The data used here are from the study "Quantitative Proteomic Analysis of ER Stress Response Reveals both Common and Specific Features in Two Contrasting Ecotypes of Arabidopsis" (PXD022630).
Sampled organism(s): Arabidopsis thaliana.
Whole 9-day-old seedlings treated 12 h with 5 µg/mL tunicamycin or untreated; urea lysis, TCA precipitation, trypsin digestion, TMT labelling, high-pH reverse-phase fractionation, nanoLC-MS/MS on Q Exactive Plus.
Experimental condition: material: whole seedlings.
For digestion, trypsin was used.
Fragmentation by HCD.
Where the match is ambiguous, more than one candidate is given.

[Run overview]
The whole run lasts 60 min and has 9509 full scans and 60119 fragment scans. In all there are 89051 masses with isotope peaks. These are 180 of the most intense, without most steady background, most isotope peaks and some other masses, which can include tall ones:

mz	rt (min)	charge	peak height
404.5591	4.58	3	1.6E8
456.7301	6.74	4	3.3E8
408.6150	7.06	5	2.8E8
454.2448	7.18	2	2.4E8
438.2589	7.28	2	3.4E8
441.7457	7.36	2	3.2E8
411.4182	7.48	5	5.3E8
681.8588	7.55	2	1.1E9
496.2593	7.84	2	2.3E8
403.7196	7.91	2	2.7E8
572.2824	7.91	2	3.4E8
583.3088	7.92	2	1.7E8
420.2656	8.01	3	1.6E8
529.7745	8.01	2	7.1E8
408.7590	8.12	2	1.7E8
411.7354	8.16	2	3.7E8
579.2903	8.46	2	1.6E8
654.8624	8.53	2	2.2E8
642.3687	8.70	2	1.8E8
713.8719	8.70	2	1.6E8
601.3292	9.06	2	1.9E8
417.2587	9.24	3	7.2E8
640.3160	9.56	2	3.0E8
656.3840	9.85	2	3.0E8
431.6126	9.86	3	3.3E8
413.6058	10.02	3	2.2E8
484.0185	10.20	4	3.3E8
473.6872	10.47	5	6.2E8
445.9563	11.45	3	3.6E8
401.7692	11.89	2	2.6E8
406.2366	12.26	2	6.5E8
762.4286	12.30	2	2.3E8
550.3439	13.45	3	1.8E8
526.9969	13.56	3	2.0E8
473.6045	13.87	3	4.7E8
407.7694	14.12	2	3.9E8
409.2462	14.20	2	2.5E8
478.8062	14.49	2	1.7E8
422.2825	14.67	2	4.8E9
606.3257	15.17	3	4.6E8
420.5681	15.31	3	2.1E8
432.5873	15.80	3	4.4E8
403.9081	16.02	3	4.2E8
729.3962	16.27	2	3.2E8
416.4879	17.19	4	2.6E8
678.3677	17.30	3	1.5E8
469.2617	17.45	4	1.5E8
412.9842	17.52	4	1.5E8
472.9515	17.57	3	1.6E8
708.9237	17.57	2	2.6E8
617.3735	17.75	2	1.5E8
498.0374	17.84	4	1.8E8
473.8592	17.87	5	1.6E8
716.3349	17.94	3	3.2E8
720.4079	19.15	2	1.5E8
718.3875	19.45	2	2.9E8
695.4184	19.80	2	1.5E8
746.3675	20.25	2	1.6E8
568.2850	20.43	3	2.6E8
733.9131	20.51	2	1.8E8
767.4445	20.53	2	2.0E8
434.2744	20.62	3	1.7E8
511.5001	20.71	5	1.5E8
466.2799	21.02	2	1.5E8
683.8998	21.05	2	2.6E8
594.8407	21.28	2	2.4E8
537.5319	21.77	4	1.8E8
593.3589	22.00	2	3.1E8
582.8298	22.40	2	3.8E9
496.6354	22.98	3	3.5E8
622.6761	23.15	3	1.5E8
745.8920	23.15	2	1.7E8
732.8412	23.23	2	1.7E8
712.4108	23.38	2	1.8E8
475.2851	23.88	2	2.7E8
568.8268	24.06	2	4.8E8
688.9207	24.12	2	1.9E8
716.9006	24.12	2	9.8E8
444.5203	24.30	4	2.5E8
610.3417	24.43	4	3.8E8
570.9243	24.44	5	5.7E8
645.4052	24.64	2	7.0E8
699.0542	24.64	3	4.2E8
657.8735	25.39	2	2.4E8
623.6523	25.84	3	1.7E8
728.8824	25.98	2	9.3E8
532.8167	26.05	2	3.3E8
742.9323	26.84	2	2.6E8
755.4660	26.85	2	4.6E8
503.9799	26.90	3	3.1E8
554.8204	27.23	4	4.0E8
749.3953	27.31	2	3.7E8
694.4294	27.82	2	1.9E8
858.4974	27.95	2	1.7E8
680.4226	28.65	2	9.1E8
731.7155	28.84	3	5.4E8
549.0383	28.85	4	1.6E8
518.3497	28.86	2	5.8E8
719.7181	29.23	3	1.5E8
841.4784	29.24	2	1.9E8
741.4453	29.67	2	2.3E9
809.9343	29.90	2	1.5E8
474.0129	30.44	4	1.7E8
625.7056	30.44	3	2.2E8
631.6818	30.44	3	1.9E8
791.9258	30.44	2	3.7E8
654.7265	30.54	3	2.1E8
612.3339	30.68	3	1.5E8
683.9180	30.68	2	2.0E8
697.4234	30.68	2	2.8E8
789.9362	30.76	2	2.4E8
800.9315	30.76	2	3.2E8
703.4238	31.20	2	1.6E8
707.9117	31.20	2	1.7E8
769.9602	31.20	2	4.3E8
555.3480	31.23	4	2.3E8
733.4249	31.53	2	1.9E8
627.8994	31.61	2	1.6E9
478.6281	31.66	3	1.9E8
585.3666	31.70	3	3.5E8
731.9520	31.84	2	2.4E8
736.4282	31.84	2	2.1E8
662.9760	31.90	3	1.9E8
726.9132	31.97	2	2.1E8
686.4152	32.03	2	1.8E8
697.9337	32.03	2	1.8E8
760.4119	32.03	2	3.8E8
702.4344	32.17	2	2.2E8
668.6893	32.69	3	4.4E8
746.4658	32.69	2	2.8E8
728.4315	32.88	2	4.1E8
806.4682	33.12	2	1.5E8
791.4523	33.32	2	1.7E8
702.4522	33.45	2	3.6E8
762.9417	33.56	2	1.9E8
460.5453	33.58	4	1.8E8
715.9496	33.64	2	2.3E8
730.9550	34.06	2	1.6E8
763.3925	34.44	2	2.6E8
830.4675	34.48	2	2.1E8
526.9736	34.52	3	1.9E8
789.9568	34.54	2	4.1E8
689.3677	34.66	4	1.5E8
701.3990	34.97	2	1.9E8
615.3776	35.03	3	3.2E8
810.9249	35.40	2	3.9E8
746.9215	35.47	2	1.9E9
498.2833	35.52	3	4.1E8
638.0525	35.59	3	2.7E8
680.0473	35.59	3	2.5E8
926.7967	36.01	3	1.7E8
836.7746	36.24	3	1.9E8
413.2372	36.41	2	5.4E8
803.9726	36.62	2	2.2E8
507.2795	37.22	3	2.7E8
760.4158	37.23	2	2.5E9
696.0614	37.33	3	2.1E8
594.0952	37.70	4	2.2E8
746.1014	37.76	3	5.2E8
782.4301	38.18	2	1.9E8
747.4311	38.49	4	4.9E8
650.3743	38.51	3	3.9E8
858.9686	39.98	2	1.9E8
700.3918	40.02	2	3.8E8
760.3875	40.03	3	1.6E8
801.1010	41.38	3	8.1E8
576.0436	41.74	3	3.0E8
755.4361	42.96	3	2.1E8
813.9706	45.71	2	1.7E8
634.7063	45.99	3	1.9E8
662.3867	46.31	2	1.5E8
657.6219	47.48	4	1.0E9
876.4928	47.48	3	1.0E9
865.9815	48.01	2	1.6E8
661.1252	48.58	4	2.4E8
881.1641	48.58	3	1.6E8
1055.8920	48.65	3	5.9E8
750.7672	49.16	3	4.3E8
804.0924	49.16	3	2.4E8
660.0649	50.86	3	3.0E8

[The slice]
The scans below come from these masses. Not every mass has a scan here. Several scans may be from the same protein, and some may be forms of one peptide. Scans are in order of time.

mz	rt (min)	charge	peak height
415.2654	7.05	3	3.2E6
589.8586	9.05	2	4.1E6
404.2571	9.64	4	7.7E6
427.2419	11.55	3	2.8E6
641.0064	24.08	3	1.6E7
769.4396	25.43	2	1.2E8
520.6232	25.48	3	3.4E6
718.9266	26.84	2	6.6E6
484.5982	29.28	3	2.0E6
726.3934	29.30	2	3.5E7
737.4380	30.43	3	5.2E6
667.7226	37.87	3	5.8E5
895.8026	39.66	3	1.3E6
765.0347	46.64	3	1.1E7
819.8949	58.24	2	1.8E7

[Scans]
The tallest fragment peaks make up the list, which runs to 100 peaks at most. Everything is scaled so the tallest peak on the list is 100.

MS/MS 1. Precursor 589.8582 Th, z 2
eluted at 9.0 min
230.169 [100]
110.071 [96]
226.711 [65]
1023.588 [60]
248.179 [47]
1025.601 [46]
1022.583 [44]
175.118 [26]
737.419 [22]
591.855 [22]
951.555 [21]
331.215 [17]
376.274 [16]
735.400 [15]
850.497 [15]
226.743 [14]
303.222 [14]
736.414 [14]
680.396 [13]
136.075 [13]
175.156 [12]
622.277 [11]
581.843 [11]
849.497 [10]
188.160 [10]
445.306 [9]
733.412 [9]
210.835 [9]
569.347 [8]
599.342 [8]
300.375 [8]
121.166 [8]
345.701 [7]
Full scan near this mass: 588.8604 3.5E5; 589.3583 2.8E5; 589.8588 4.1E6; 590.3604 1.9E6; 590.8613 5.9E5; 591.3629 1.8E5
Peak assignments: no assignments
Interpretation: unknown

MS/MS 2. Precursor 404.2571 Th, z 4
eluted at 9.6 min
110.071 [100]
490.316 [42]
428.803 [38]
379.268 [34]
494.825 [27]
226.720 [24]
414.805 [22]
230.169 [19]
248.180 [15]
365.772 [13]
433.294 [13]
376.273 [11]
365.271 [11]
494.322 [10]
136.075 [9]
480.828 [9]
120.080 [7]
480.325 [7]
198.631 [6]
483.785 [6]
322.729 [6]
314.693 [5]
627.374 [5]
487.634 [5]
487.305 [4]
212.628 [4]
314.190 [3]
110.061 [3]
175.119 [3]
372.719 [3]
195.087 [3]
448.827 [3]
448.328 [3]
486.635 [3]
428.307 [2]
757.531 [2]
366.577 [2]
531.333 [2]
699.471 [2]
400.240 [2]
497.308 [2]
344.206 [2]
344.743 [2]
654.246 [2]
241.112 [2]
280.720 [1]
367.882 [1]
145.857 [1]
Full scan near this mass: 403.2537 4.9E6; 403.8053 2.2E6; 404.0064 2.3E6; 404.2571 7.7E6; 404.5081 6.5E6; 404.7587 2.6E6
Peak assignments:
- 376.273: y1 +K(tmt)
- 433.294: y2 +G
- 490.316: y3 +G
- 627.374: y4 +H
- 314.190: y4²⁺
- 322.729: b2²⁺ +(tmt)-K(tmt)G
- 757.531: b3 +L
- 379.268: b3²⁺
- 428.803: b4²⁺ +V
- 494.322: b5²⁺ +M
- 195.087: internal-HG
- 110.071: immonium H
- 230.169: cleaved tag
Interpretation: (tmt)-K(tmt)GLVMHGGK(tmt)
Conf.: 99%
Also possible: -
Source protein: Thiohydroximate-O-sulfate sulfur/sulfate-lyase (nitrile-forming) NSP4 (NSP4, O04316) (or a close relative)

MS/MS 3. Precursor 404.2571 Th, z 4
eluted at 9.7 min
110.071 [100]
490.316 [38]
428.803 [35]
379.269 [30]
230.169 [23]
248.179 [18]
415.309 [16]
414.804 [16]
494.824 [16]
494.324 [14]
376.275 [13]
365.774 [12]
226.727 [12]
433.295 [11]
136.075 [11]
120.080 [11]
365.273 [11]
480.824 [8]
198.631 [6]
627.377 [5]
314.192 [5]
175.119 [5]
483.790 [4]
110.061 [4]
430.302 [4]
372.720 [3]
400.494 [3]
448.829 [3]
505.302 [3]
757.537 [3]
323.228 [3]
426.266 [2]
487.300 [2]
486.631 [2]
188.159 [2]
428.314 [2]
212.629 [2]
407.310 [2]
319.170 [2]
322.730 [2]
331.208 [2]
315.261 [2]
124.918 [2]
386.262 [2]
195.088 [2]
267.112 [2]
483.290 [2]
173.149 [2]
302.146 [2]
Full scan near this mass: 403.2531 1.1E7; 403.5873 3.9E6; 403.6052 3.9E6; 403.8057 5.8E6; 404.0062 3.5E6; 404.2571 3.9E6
The same precursor as scan 2 and at about the same time. The peaks in common include that scan's b3²⁺, b4²⁺, b5²⁺, y1, y2, y3, y4 and y4²⁺.
Peak assignments:
- 376.275: y1 +K(tmt)
- 433.295: y2 +G
- 490.316: y3 +G
- 627.377: y4 +H
- 314.192: y4²⁺
- 322.730: b2²⁺ +(tmt)-K(tmt)G
- 757.537: b3 +L
- 379.269: b3²⁺
- 428.803: b4²⁺ +V
- 494.324: b5²⁺ +M
- 195.088: internal-HG
- 110.071: immonium H
- 230.169: cleaved tag
- 494.824: b5²⁺ 13C
Interpretation: (tmt)-K(tmt)GLVMHGGK(tmt)
Conf.: 99%
Also possible: -
Source protein: Thiohydroximate-O-sulfate sulfur/sulfate-lyase (nitrile-forming) NSP4 (NSP4, O04316) (or a close relative)

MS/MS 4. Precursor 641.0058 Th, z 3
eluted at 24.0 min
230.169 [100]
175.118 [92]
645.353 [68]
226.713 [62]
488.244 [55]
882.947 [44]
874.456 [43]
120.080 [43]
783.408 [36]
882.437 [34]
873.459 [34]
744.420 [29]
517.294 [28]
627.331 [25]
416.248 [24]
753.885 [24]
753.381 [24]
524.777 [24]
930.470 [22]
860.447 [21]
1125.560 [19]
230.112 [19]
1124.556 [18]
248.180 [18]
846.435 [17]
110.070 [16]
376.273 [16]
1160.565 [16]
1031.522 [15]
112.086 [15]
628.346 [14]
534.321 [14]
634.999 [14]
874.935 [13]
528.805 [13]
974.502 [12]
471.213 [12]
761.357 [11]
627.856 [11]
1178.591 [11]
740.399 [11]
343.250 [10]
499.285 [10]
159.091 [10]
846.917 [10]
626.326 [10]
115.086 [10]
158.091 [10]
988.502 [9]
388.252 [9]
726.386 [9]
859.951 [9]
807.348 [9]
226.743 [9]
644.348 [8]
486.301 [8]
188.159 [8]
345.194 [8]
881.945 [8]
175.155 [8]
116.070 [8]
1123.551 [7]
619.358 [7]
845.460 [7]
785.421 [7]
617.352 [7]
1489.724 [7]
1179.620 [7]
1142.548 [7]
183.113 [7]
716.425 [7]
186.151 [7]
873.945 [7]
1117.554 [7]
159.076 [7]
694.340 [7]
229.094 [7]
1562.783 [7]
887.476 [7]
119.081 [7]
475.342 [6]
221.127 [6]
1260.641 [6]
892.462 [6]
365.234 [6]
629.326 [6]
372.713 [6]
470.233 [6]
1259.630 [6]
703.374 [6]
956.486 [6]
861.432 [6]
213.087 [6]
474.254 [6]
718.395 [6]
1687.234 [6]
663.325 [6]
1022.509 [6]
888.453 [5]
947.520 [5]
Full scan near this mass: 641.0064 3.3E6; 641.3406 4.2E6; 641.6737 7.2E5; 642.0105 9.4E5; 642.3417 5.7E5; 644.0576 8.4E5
Peak assignments:
- 175.118: y1 +R
- 488.244: y4 +PSE
- 644.348: y5 +R
- 474.254: y8²⁺ +FGV
- 524.777: y9²⁺ +T
- 753.381: y13²⁺
- 416.248: b1 +(tmt)-W
- 517.294: b2 +T
- 645.353: b3 +Q
- 744.420: b4 +V
- 873.459: b5 +E
- 974.502: b6 +T
- 1178.591: b8 +FG
- 873.945: b13²⁺
- 158.091: y1-NH3
- 470.233: y4-H2O
- 471.213: y4-NH3
- 626.326: y5-H2O
- 783.408: y7-NH3
- 930.470: y8-NH3
- 1031.522: y9-NH3
- 694.340: y12-NH3²⁺
- 499.285: b2-H2O
- 956.486: b6-H2O
- 1260.641: b9-NH3
- 388.252: a1
- 617.352: a3
- 716.425: a4
- 845.460: a5
- 634.999: p-H2O³⁺
- 230.112: internal-TQ
- 112.086: immonium R-NH3
- 120.080: immonium F
- 159.091: immonium W
- 230.169: cleaved tag
- 753.885: y13²⁺ 13C
Interpretation: (tmt)-WTQVETFGVRPSER
Conf.: 99%
Also possible: -
Source protein: Thiohydroximate-O-sulfate sulfur/sulfate-lyase (nitrile-forming) NSP4 (NSP4, O04316) (or a close relative)

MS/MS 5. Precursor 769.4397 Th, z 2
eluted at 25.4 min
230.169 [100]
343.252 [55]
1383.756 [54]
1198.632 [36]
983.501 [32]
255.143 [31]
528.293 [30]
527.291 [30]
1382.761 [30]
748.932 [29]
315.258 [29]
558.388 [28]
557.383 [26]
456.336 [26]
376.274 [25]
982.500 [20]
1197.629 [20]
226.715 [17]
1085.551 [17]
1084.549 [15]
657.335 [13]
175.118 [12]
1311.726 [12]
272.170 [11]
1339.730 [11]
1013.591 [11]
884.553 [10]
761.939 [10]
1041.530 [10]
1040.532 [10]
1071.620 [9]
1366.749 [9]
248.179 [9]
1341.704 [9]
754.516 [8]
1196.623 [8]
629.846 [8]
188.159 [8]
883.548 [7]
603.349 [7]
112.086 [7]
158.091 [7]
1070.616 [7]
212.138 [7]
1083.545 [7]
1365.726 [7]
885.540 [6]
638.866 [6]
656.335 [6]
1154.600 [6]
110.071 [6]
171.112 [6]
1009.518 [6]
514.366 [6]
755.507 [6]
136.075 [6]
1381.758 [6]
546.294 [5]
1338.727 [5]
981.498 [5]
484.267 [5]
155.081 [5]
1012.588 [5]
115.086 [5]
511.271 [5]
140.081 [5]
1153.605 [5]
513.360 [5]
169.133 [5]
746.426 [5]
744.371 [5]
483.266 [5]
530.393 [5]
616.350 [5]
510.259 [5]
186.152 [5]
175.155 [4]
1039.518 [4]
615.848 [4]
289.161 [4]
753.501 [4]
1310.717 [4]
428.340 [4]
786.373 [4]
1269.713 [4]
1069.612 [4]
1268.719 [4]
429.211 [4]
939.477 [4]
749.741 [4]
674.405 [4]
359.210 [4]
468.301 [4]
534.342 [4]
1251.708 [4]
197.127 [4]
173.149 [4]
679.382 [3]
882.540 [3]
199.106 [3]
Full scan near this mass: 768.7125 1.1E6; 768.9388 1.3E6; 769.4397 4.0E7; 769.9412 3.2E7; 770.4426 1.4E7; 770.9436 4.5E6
Peak assignments:
- 175.118: y1 +R
- 272.170: y2 +P
- 527.291: y5 +GPT
- 656.335: y6 +E
- 981.498: y9 +PVE
- 343.252: b1 +(tmt)-L
- 456.336: b2 +L
- 557.383: b3 +T
- 753.501: b5 +PV
- 882.540: b6 +E
- 158.091: y1-NH3
- 255.143: y2-NH3
- 510.259: y5-NH3
- 315.258: a1
- 428.340: a2
- 112.086: immonium R-NH3
- 230.169: cleaved tag
Interpretation: (tmt)-LLTPVEEGPTPR
Conf.: 99%
Also possible: -
Source protein: Thiohydroximate-O-sulfate sulfur/sulfate-lyase (nitrile-forming) NSP4 (NSP4, O04316) (or a close relative)

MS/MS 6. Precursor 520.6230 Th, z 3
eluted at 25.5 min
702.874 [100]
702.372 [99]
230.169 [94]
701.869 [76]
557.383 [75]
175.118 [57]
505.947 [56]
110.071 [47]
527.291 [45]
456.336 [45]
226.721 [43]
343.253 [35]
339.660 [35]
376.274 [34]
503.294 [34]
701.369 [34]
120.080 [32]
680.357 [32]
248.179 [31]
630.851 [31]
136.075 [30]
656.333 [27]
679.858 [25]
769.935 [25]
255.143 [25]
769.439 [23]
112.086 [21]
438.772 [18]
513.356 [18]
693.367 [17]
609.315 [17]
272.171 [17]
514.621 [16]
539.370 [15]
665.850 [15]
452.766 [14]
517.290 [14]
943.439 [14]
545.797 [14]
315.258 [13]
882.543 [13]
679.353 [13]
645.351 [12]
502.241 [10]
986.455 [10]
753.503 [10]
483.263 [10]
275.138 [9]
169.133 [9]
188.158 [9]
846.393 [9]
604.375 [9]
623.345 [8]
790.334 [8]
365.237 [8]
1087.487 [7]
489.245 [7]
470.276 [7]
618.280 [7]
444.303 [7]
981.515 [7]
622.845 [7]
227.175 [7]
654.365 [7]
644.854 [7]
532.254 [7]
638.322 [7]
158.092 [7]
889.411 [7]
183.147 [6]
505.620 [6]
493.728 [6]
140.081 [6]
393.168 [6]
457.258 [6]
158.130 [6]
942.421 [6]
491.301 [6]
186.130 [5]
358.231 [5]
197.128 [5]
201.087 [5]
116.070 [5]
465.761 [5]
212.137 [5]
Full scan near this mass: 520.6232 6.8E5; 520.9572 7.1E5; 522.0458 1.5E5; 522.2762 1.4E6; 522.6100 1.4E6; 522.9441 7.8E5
Relative to scan 5, the neutral mass is about 21.98 Da heavier. The peaks in common include that scan's b1, b2, b3, b5, b6, y1, y2 and y5.
Peak assignments:
- 175.118: y1 +R
- 272.171: y2 +P
- 527.291: y5 +GPT
- 339.660: y6²⁺ +E(na)
- 502.241: y9²⁺ +PVE
- 343.253: b1 +(tmt)-L
- 456.336: b2 +L
- 557.383: b3 +T
- 753.503: b5 +PV
- 882.543: b6 +E
- 158.092: y1-NH3
- 255.143: y2-NH3
- 790.334: y7-NH3
- 986.455: y9-NH3
- 493.728: y9-NH3²⁺
- 1087.487: y10-NH3
- 539.370: b3-H2O
- 315.258: a1
- 514.621: p-H2O³⁺
- 112.086: immonium R-NH3
- 230.169: cleaved tag
Interpretation: (tmt)-LLTPVEEGPTPR + a sodium ion in place of a proton (+21.982 Da) (site open)
Conf.: 90%
Also possible: -
Source protein: Thiohydroximate-O-sulfate sulfur/sulfate-lyase (nitrile-forming) NSP4 (NSP4, O04316) (or a close relative)

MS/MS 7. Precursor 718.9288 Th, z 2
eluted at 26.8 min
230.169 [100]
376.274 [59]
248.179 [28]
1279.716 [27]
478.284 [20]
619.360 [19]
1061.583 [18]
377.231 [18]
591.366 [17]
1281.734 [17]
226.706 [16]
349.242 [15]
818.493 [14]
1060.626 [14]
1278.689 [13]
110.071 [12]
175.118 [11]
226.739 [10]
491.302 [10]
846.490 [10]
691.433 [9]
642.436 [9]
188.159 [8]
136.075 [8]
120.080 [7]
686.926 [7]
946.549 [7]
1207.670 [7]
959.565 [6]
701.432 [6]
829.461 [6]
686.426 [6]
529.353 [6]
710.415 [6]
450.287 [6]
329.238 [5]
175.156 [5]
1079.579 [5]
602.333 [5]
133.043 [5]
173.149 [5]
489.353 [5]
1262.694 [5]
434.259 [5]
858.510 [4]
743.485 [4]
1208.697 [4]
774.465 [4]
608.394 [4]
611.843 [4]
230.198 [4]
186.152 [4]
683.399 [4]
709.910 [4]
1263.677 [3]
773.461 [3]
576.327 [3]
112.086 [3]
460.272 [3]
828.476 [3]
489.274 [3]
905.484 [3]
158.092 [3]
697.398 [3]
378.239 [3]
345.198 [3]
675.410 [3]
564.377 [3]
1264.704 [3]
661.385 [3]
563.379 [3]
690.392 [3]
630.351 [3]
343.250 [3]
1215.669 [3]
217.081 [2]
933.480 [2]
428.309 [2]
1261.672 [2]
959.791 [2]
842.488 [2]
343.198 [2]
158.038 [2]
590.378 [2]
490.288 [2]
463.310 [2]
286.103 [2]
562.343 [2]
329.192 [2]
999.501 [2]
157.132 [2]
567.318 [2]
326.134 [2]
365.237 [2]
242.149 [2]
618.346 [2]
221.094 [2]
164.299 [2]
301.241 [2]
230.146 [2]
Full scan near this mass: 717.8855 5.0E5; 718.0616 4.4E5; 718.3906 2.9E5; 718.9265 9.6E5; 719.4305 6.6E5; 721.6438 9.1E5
Peak assignments:
- 376.274: y1 +K(tmt)
- 491.302: y2 +D
- 619.360: y3 +Q
- 846.490: y5 +QV
- 959.565: y6 +L
- 1060.626: y7 +T
- 377.231: b1 +(tmt)-F
- 478.284: b2 +T
- 591.366: b3 +L
- 818.493: b5 +QV
- 946.549: b6 +Q
- 1061.583: b7 +D
- 602.333: y3-NH3
- 828.476: y5-H2O
- 829.461: y5-NH3
- 460.272: b2-H2O
- 701.432: b4-H2O
- 349.242: a1
- 450.287: a2
- 563.379: a3
- 709.910: p-H2O²⁺
- 710.415: p-NH3²⁺
- 343.198: internal-TLQ
- 120.080: immonium F
- 230.169: cleaved tag
- 378.239: b1 13C
Interpretation: (tmt)-FTLQVQDK(tmt)
Conf.: 99%
Also possible: -
Source protein: Thiohydroximate-O-sulfate sulfur/sulfate-lyase (nitrile-forming) NSP4 (NSP4, O04316) (or a close relative)

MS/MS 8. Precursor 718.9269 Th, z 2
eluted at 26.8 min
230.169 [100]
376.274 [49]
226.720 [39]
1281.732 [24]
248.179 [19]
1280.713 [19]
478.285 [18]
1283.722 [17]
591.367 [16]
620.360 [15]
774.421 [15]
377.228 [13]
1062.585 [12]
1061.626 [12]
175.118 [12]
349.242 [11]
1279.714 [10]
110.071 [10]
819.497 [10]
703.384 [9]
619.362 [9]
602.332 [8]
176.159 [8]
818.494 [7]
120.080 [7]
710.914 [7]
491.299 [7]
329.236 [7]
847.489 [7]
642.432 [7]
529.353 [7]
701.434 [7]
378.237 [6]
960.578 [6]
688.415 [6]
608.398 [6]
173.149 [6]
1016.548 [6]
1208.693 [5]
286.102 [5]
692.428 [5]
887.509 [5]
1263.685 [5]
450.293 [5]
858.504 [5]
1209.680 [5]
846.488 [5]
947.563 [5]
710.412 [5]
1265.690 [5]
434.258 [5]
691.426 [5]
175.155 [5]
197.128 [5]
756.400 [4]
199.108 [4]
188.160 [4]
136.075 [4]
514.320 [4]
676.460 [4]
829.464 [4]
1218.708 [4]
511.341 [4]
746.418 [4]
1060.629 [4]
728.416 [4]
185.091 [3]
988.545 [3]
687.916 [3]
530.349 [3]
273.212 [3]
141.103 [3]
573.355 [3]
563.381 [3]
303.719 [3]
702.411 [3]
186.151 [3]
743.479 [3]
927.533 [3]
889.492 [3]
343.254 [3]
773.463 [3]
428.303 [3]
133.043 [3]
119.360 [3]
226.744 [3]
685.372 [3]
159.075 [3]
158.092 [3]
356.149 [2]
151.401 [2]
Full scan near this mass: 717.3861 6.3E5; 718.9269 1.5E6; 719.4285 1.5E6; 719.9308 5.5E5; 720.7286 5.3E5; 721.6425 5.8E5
The same precursor as scan 7 and at about the same time. The peaks in common include scan 7's b2, b3, b5, y1, y2, y3, y5 and y7.
Peak assignments:
- 376.274: y1 +K(tmt)
- 491.299: y2 +D
- 619.362: y3 +Q
- 846.488: y5 +QV
- 1060.629: y7 +TL
- 478.285: b2 +(tmt)-FT
- 591.367: b3 +L
- 818.494: b5 +QV
- 602.332: y3-NH3
- 829.464: y5-NH3
- 573.355: b3-H2O
- 702.411: b4-NH3
- 349.242: a1
- 450.293: a2
- 563.381: a3
- 710.412: p-NH3²⁺
- 120.080: immonium F
- 230.169: cleaved tag
- 710.914: p-NH3²⁺ 13C
Interpretation: (tmt)-FTLQVQDK(tmt)
Conf.: 99%
Also possible: -
Source protein: Thiohydroximate-O-sulfate sulfur/sulfate-lyase (nitrile-forming) NSP4 (NSP4, O04316) (or a close relative)

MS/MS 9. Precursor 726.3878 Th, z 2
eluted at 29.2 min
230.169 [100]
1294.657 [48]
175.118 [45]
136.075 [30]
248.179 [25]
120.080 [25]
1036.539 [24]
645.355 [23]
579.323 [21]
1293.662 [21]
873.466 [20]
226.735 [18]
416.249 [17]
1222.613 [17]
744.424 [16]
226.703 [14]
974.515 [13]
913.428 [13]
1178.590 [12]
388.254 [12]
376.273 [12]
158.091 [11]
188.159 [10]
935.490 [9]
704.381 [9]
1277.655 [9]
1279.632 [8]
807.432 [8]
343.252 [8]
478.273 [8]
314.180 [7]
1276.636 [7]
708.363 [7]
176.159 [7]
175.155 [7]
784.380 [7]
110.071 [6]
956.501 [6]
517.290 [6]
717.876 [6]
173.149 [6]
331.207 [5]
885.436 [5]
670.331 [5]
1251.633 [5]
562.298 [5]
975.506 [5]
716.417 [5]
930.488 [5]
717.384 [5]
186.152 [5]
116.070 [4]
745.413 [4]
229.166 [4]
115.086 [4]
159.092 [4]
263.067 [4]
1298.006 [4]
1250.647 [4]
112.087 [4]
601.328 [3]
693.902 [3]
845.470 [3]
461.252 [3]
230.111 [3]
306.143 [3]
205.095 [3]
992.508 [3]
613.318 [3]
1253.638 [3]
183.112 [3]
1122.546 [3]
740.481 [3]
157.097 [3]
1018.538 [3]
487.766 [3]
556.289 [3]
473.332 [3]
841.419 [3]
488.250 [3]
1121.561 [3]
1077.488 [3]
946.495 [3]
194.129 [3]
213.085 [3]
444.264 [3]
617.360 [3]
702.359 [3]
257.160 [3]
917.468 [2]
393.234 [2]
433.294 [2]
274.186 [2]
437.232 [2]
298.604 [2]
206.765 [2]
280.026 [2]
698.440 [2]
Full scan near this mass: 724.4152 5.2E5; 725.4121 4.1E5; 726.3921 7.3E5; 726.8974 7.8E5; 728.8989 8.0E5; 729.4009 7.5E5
Compared with scan 4, the neutral mass is about 469.23 Da lighter. The peaks in common include that scan's b1, b2, b3, b4, b5, b6, b8 and y1.
Peak assignments:
- 175.118: y1 +R
- 274.186: y2 +V
- 331.207: y3 +G
- 478.273: y4 +F
- 579.323: y5 +T
- 708.363: y6 +E
- 807.432: y7 +V
- 935.490: y8 +Q
- 1036.539: y9 +T
- 416.249: b1 +(tmt)-W
- 517.290: b2 +T
- 645.355: b3 +Q
- 744.424: b4 +V
- 873.466: b5 +E
- 974.515: b6 +T
- 1121.561: b7 +F
- 1178.590: b8 +G
- 1277.655: b9 +V
- 158.091: y1-NH3
- 257.160: y2-NH3
- 314.180: y3-NH3
- 461.252: y4-NH3
- 562.298: y5-NH3
- 917.468: y8-H2O
- 1018.538: y9-H2O
- 956.501: b6-H2O
- 388.254: a1
- 617.360: a3
- 716.417: a4
- 845.470: a5
- 717.384: p-H2O²⁺
- 717.876: p-NH3²⁺
- 306.143: internal-TFG
- 112.087: immonium R-NH3
- 120.080: immonium F
- 159.092: immonium W
- 230.169: cleaved tag
- 975.506: b6 13C
- 1122.546: b7 13C
Interpretation: (tmt)-WTQVETFGVR
Conf.: 90%
Also possible: -
Source protein: Thiohydroximate-O-sulfate sulfur/sulfate-lyase (nitrile-forming) NSP4 (NSP4, O04316) (or a close relative)

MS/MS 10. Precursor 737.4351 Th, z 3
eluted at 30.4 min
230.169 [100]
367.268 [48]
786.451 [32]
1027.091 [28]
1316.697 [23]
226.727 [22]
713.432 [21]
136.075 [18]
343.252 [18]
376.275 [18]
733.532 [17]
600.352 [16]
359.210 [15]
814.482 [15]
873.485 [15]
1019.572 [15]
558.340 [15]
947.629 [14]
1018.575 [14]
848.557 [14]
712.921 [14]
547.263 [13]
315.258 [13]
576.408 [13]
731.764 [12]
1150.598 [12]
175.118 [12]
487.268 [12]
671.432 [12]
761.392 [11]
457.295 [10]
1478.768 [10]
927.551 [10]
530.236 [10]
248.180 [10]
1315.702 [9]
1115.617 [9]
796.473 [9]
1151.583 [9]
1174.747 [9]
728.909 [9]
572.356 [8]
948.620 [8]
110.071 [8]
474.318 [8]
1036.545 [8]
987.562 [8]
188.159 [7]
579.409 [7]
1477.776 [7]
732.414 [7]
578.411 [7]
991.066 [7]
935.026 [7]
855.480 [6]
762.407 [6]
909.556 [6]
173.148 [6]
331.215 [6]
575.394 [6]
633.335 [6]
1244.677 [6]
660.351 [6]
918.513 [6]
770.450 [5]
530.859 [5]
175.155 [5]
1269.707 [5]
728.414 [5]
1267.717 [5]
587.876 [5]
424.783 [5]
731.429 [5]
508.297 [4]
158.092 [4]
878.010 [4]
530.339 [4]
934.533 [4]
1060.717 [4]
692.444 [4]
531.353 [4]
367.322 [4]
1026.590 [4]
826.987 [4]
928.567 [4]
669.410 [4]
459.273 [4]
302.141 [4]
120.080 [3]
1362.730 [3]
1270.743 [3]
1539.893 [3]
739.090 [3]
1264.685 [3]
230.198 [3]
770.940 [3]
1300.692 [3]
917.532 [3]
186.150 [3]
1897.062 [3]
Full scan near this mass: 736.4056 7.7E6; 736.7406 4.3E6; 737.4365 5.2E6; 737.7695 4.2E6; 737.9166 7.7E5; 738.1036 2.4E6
Peak assignments:
- 376.275: y1 +K(tmt)
- 733.532: y2 +K(tmt)
- 367.268: y2²⁺
- 848.557: y3 +D
- 424.783: y3²⁺
- 947.629: y4 +V
- 474.318: y4²⁺
- 1060.717: y5 +I
- 530.859: y5²⁺
- 1174.747: y6 +N
- 587.876: y6²⁺
- 669.410: y7²⁺ +Y
- 712.921: y8²⁺ +S
- 1539.893: y9 +D
- 770.450: y9²⁺
- 826.987: y10²⁺ +L
- 934.533: y12²⁺ +NT
- 343.252: b1 +(tmt)-L
- 457.295: b2 +N
- 558.340: b3 +T
- 671.432: b4 +L
- 786.451: b5 +D
- 873.485: b6 +S
- 1036.545: b7 +Y
- 1150.598: b8 +N
- 1362.730: b10 +IV
- 1477.776: b11 +D
- 855.480: b6-H2O
- 315.258: a1
- 530.339: a3
- 731.429: p-H2O³⁺
- 731.764: p-NH3³⁺
- 572.356: internal-VDK(tmt)
- 136.075: immonium Y
- 230.169: cleaved tag
- 531.353: y5²⁺ 13C
- 770.940: y9²⁺ 13C
- 935.026: y12²⁺ 13C
- 948.620: y4 13C
- 1151.583: b8 13C
- 1478.768: b11 13C
Interpretation: (tmt)-LNTLDSYNIVDK(tmt)K(tmt)
Conf.: 99%
Also possible: -
Source protein: Thiohydroximate-O-sulfate sulfur/sulfate-lyase (nitrile-forming) NSP4 (NSP4, O04316) (or a close relative)
Probable second peptide in the scan: (tmt)-EQLITIPMGSR, charge 2, m/z 737.41; its peaks: y1 175.118, b2 487.268, y5 547.263, b3 600.352, y6 660.351, b4 713.432, y7 761.392, b5 814.482, y9 987.562, y10 1115.617

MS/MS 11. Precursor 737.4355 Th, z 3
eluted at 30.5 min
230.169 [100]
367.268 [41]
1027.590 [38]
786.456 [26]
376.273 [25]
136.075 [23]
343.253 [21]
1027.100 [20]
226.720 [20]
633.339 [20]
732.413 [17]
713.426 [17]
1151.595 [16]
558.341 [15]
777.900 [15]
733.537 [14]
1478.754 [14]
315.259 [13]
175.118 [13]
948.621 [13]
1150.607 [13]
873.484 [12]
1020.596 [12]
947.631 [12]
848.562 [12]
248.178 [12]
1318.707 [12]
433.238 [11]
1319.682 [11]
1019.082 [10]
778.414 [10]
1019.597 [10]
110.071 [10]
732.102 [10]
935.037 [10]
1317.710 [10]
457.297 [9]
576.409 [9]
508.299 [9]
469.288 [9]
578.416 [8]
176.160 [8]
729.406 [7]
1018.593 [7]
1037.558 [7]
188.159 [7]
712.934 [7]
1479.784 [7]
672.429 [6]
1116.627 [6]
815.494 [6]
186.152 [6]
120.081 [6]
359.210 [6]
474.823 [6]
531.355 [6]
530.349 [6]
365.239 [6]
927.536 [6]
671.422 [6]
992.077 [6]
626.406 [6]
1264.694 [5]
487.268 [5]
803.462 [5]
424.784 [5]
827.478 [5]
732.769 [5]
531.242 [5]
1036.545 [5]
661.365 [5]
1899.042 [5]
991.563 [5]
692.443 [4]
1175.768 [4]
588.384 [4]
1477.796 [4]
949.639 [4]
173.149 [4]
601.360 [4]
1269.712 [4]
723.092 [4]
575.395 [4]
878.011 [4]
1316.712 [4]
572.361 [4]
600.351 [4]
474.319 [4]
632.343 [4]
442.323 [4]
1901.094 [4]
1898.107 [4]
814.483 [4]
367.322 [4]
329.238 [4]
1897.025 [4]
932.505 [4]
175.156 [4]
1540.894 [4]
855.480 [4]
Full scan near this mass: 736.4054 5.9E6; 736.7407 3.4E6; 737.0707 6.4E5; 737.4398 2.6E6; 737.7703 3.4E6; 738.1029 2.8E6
Same precursor as scan 10 and at about the same time. Shared peaks include scan 10's y1, y2, y2²⁺, y3, y3²⁺, y4, y4²⁺ and y8²⁺.
Peak assignments:
- 376.273: y1 +K(tmt)
- 733.537: y2 +K(tmt)
- 367.268: y2²⁺
- 848.562: y3 +D
- 424.784: y3²⁺
- 947.631: y4 +V
- 474.319: y4²⁺
- 712.934: y8²⁺
- 343.253: b1 +(tmt)-L
- 457.297: b2 +N
- 558.341: b3 +T
- 671.422: b4 +L
- 786.456: b5 +D
- 873.484: b6 +S
- 1036.545: b7 +Y
- 1150.607: b8 +N
- 1477.796: b11 +IVD
- 855.480: b6-H2O
- 315.259: a1
- 530.349: a3
- 572.361: internal-VDK(tmt)
- 136.075: immonium Y
- 230.169: cleaved tag
- 948.621: y4 13C
- 949.639: y4 13C2
- 1151.595: b8 13C
Interpretation: (tmt)-LNTLDSYNIVDK(tmt)K(tmt)
Conf.: 99%
Also possible: -
Source protein: Thiohydroximate-O-sulfate sulfur/sulfate-lyase (nitrile-forming) NSP4 (NSP4, O04316) (or a close relative)

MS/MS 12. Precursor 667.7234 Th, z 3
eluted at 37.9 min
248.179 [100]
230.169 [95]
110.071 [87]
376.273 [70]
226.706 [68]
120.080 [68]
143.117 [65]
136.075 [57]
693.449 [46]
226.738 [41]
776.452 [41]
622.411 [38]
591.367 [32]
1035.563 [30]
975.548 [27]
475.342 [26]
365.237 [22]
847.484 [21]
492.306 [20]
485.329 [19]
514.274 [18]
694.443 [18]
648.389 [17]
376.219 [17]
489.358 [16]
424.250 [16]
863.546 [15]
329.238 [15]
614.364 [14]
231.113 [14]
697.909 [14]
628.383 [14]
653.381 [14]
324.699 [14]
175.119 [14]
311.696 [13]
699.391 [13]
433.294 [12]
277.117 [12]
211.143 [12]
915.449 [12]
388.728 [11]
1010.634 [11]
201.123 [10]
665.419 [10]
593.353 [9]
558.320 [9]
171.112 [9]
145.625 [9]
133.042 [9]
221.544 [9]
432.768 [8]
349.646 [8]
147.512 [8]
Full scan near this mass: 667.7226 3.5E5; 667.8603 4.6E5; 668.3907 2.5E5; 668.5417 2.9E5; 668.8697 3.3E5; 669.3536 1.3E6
Peak assignments:
- 376.273: y1 +K(tmt)
- 475.342: y2 +V
- 622.411: y3 +F
- 693.449: y4 +A
- 863.546: y6 +GI
- 558.320: y13³⁺
- 329.238: b1 +(tmt)-V
- 492.306: b2 +Y
- 591.367: b3 +V
- 648.389: b4 +G
- 776.452: b5 +Q
- 847.484: b6 +A
- 975.548: b7 +Q
- 120.080: immonium F
- 136.075: immonium Y
- 230.169: cleaved tag
- 694.443: y4 13C
Interpretation: (tmt)-VYVGQAQYGIAFVK(tmt)
Conf.: 99%
Also possible: -
Source protein: Thiohydroximate-O-sulfate sulfur/sulfate-lyase (nitrile-forming) NSP4 (NSP4, O04316) (or a close relative)

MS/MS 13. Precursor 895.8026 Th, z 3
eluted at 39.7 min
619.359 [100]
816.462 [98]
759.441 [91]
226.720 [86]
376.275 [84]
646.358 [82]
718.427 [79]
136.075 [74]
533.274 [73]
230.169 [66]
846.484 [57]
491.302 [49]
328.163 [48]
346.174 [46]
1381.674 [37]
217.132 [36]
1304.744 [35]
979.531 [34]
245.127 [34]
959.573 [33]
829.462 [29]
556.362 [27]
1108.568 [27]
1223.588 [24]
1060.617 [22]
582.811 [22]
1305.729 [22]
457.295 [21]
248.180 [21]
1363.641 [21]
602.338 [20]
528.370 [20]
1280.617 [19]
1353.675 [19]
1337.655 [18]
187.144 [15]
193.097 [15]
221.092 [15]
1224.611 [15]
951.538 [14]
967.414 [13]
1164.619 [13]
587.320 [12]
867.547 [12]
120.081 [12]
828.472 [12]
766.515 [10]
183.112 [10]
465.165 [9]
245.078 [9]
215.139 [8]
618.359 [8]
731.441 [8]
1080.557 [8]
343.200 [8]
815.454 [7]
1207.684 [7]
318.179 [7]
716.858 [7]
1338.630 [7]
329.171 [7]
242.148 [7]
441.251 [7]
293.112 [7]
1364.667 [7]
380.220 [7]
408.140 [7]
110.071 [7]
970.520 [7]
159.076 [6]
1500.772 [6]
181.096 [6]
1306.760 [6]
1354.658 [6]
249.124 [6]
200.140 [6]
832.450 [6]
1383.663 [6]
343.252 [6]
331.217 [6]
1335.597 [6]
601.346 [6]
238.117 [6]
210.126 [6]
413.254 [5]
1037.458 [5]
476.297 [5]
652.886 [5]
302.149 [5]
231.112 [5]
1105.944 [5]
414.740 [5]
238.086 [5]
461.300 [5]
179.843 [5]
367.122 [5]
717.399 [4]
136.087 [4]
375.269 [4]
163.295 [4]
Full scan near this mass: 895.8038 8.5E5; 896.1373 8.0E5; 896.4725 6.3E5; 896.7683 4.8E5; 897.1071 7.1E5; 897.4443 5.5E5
Relative to scan 7, the neutral mass is about 1248.54 Da heavier. Shared peaks include scan 7's y1, y2, y3, y5, y6 and y7.
Peak assignments:
- 376.275: y1 +K(tmt)
- 491.302: y2 +D
- 619.359: y3 +Q
- 718.427: y4 +V
- 846.484: y5 +Q
- 959.573: y6 +L
- 1060.617: y7 +T
- 1207.684: y8 +F
- 1304.744: y9 +P
- 331.217: b1 +(tmt)-T
- 533.274: b3 +SD
- 646.358: b4 +L
- 759.441: b5 +I
- 816.462: b6 +G
- 979.531: b7 +Y
- 1108.568: b8 +E
- 1223.588: b9 +D
- 1280.617: b10 +G
- 1381.674: b11 +T
- 601.346: y3-H2O
- 602.338: y3-NH3
- 828.472: y5-H2O
- 829.462: y5-NH3
- 414.740: y5-H2O²⁺
- 1363.641: b11-H2O
- 618.359: a4
- 731.441: a5
- 951.538: a7
- 1353.675: a11
- 159.076: internal-GT
- 187.144: internal-TL-CO
- 193.097: internal-GY-CO
- 215.139: internal-TL
- 217.132: internal-PF-CO
- 221.092: internal-GY
- 231.112: internal-FT-H2O
- 242.148: internal-LQ
- 245.078: internal-ED
- 245.127: internal-PF
- 249.124: internal-FT
- 293.112: internal-YE
- 328.163: internal-TPF-H2O
- 343.200: internal-TLQ
- 346.174: internal-TPF
- 408.140: internal-YED
- 465.165: internal-GYED
- 587.320: internal-PFTLQ
- 120.081: immonium F
- 136.075: immonium Y
- 230.169: cleaved tag
- 329.171: internal-TPF-H2O 13C
- 1224.611: b9 13C
- 1305.729: y9 13C
- 1354.658: a11 13C
- 1364.667: b11-H2O 13C
Interpretation: (tmt)-TSDLIGYEDGTPFTLQVQDK(tmt)
Conf.: 99%
Also possible: -
Source protein: Thiohydroximate-O-sulfate sulfur/sulfate-lyase (nitrile-forming) NSP4 (NSP4, O04316)

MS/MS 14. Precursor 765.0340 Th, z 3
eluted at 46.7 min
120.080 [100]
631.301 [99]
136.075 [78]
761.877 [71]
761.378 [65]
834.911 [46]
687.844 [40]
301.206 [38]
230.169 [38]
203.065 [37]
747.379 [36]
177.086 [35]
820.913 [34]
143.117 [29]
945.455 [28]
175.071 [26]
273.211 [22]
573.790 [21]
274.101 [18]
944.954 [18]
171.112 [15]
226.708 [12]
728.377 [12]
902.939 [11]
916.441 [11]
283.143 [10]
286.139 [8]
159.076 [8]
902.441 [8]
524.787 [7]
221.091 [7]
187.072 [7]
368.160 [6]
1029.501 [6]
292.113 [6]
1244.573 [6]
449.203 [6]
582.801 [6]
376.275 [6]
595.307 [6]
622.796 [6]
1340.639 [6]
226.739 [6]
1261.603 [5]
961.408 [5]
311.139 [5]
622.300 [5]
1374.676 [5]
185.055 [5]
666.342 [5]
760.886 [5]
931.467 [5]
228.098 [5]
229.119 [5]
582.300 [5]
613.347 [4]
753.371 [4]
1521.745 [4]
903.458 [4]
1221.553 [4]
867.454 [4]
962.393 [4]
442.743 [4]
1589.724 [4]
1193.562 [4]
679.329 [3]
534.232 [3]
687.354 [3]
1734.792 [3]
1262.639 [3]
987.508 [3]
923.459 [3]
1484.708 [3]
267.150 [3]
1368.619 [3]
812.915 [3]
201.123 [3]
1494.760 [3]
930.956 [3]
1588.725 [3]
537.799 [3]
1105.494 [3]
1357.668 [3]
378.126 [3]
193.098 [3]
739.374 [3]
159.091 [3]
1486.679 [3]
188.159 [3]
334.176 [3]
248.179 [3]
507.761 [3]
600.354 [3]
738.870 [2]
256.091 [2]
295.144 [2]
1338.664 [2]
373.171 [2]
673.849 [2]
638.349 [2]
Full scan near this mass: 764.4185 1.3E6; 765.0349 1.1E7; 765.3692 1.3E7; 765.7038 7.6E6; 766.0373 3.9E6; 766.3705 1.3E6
Peak assignments:
- 177.086: y2 +SA
- 292.113: y3 +D
- 301.206: b1 +(tmt)-A
- 613.347: b4 +PTN
- 728.377: b5 +D
- 442.743: b6²⁺ +R
- 573.790: b8²⁺ +FD
- 1261.603: b9 +D
- 631.301: b9²⁺
- 1374.676: b10 +L
- 687.844: b10²⁺
- 1521.745: b11 +F
- 761.378: b11²⁺
- 834.911: b12²⁺ +F
- 916.441: b13²⁺ +Y
- 944.954: b14²⁺ +G
- 159.076: y2-H2O
- 274.101: y3-H2O
- 867.454: b6-NH3
- 507.761: b7-NH3²⁺
- 1244.573: b9-NH3
- 622.300: b9-H2O²⁺
- 622.796: b9-NH3²⁺
- 1357.668: b10-NH3
- 679.329: b10-NH3²⁺
- 273.211: a1
- 143.117: internal-GI-CO
- 171.112: internal-GI
- 175.071: internal-DS-CO
- 185.055: internal-DS-H2O
- 193.098: internal-YG-CO
- 201.123: internal-DL-CO
- 203.065: internal-DS
- 221.091: internal-YG
- 229.119: internal-DL
- 267.150: internal-FF-CO
- 283.143: internal-FY-CO
- 286.139: internal-GID
- 295.144: internal-FF
- 311.139: internal-FY
- 334.176: internal-YGI
- 368.160: internal-FYG
- 373.171: internal-GIDS
- 378.126: internal-FDD
- 449.203: internal-YGID
- 534.232: internal-DRFD
- 120.080: immonium F
- 136.075: immonium Y
- 230.169: cleaved tag
- 761.877: b11²⁺ 13C
- 945.455: b14²⁺ 13C
Interpretation: (tmt)-APTNDRFDDLFFYGIDSA
Conf.: 99%
Also possible: -
Source protein: Thiohydroximate-O-sulfate sulfur/sulfate-lyase (nitrile-forming) NSP4 (NSP4, O04316) (or a close relative)

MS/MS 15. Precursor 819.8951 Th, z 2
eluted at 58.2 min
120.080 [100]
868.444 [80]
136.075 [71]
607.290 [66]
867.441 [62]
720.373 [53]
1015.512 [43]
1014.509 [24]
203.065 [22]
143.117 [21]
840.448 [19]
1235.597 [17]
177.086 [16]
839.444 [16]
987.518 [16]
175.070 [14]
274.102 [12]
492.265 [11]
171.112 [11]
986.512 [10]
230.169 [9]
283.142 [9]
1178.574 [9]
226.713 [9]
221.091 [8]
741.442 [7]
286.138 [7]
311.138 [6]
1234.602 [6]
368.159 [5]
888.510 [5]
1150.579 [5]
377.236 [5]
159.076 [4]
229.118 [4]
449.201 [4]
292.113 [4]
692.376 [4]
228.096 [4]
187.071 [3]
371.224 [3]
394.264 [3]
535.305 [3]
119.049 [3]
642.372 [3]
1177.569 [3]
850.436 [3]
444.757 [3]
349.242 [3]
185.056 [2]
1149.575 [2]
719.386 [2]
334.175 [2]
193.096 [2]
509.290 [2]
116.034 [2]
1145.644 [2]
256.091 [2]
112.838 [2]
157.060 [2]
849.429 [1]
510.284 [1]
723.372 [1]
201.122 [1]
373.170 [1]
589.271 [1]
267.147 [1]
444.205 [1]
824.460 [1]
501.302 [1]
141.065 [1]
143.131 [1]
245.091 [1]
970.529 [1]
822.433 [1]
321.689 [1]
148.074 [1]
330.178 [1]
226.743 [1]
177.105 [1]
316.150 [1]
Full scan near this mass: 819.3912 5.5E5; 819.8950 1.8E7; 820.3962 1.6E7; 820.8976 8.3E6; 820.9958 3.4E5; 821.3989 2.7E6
Compared with scan 14, the neutral mass is about 654.30 Da lighter. Shared peaks include that scan's y2 and y3. Moved by the same mass: scan 14's b9 to 607.290 (b3 here), b10 to 720.373 (b4 here), b11 to 867.441 (b5 here).
Peak assignments:
- 177.086: y2 +SA
- 292.113: y3 +D
- 377.236: b1 +(tmt)-F
- 492.265: b2 +D
- 607.290: b3 +D
- 720.373: b4 +L
- 867.441: b5 +F
- 1014.509: b6 +F
- 1177.569: b7 +Y
- 1234.602: b8 +G
- 159.076: y2-H2O
- 274.102: y3-H2O
- 444.205: y5-H2O
- 849.429: b5-H2O
- 349.242: a1
- 692.376: a4
- 839.444: a5
- 986.512: a6
- 1149.575: a7
- 143.117: internal-GI-CO
- 171.112: internal-GI
- 175.070: internal-DS-CO
- 185.056: internal-DS-H2O
- 193.096: internal-YG-CO
- 201.122: internal-DL-CO
- 203.065: internal-DS
- 221.091: internal-YG
- 229.118: internal-DL
- 283.142: internal-FY-CO
- 286.138: internal-GID
- 311.138: internal-FY
- 316.150: internal-IDS
- 334.175: internal-YGI
- 368.159: internal-FYG
- 373.170: internal-GIDS
- 449.201: internal-YGID
- 120.080: immonium F
- 136.075: immonium Y
- 230.169: cleaved tag
Interpretation: (tmt)-FDDLFFYGIDSA
Conf.: 99%
Also possible: -
Source protein: Thiohydroximate-O-sulfate sulfur/sulfate-lyase (nitrile-forming) NSP4 (NSP4, O04316) (or a close relative)

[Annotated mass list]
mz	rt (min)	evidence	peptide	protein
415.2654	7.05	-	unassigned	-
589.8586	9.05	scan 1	unassigned	-
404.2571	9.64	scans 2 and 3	(tmt)-K(tmt)GLVMHGGK(tmt)	NSP4 (or a close relative)
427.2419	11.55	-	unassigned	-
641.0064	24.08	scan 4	(tmt)-WTQVETFGVRPSER	NSP4 (or a close relative)
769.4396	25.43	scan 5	(tmt)-LLTPVEEGPTPR	NSP4 (or a close relative)
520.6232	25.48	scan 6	(tmt)-LLTPVEEGPTPR, carrying a sodium ion in place of a proton (+21.982 Da) at an undetermined site	NSP4 (or a close relative)
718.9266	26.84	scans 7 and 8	(tmt)-FTLQVQDK(tmt)	NSP4 (or a close relative)
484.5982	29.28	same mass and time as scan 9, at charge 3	(tmt)-WTQVETFGVR	NSP4 (or a close relative)
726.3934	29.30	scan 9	(tmt)-WTQVETFGVR	NSP4 (or a close relative)
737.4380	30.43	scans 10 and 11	(tmt)-LNTLDSYNIVDK(tmt)K(tmt)	NSP4 (or a close relative)
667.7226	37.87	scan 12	(tmt)-VYVGQAQYGIAFVK(tmt)	NSP4 (or a close relative)
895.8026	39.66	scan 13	(tmt)-TSDLIGYEDGTPFTLQVQDK(tmt)	NSP4
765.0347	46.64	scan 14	(tmt)-APTNDRFDDLFFYGIDSA	NSP4 (or a close relative)
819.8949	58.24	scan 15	(tmt)-FDDLFFYGIDSA	NSP4 (or a close relative)

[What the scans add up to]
- Scans 2, 3, 4, 5, 6, 7, 8, 9, 10, 11, 12, 13, 14 and 15: 10 peptides of Thiohydroximate-O-sulfate sulfur/sulfate-lyase (nitrile-forming) NSP4 (NSP4, O04316). These scans cover residues 101-120, 176-189, 407-418, 442-454, 504-517 and 593-619 of its 619 residues. 9 of the peptides could also come from a close relative.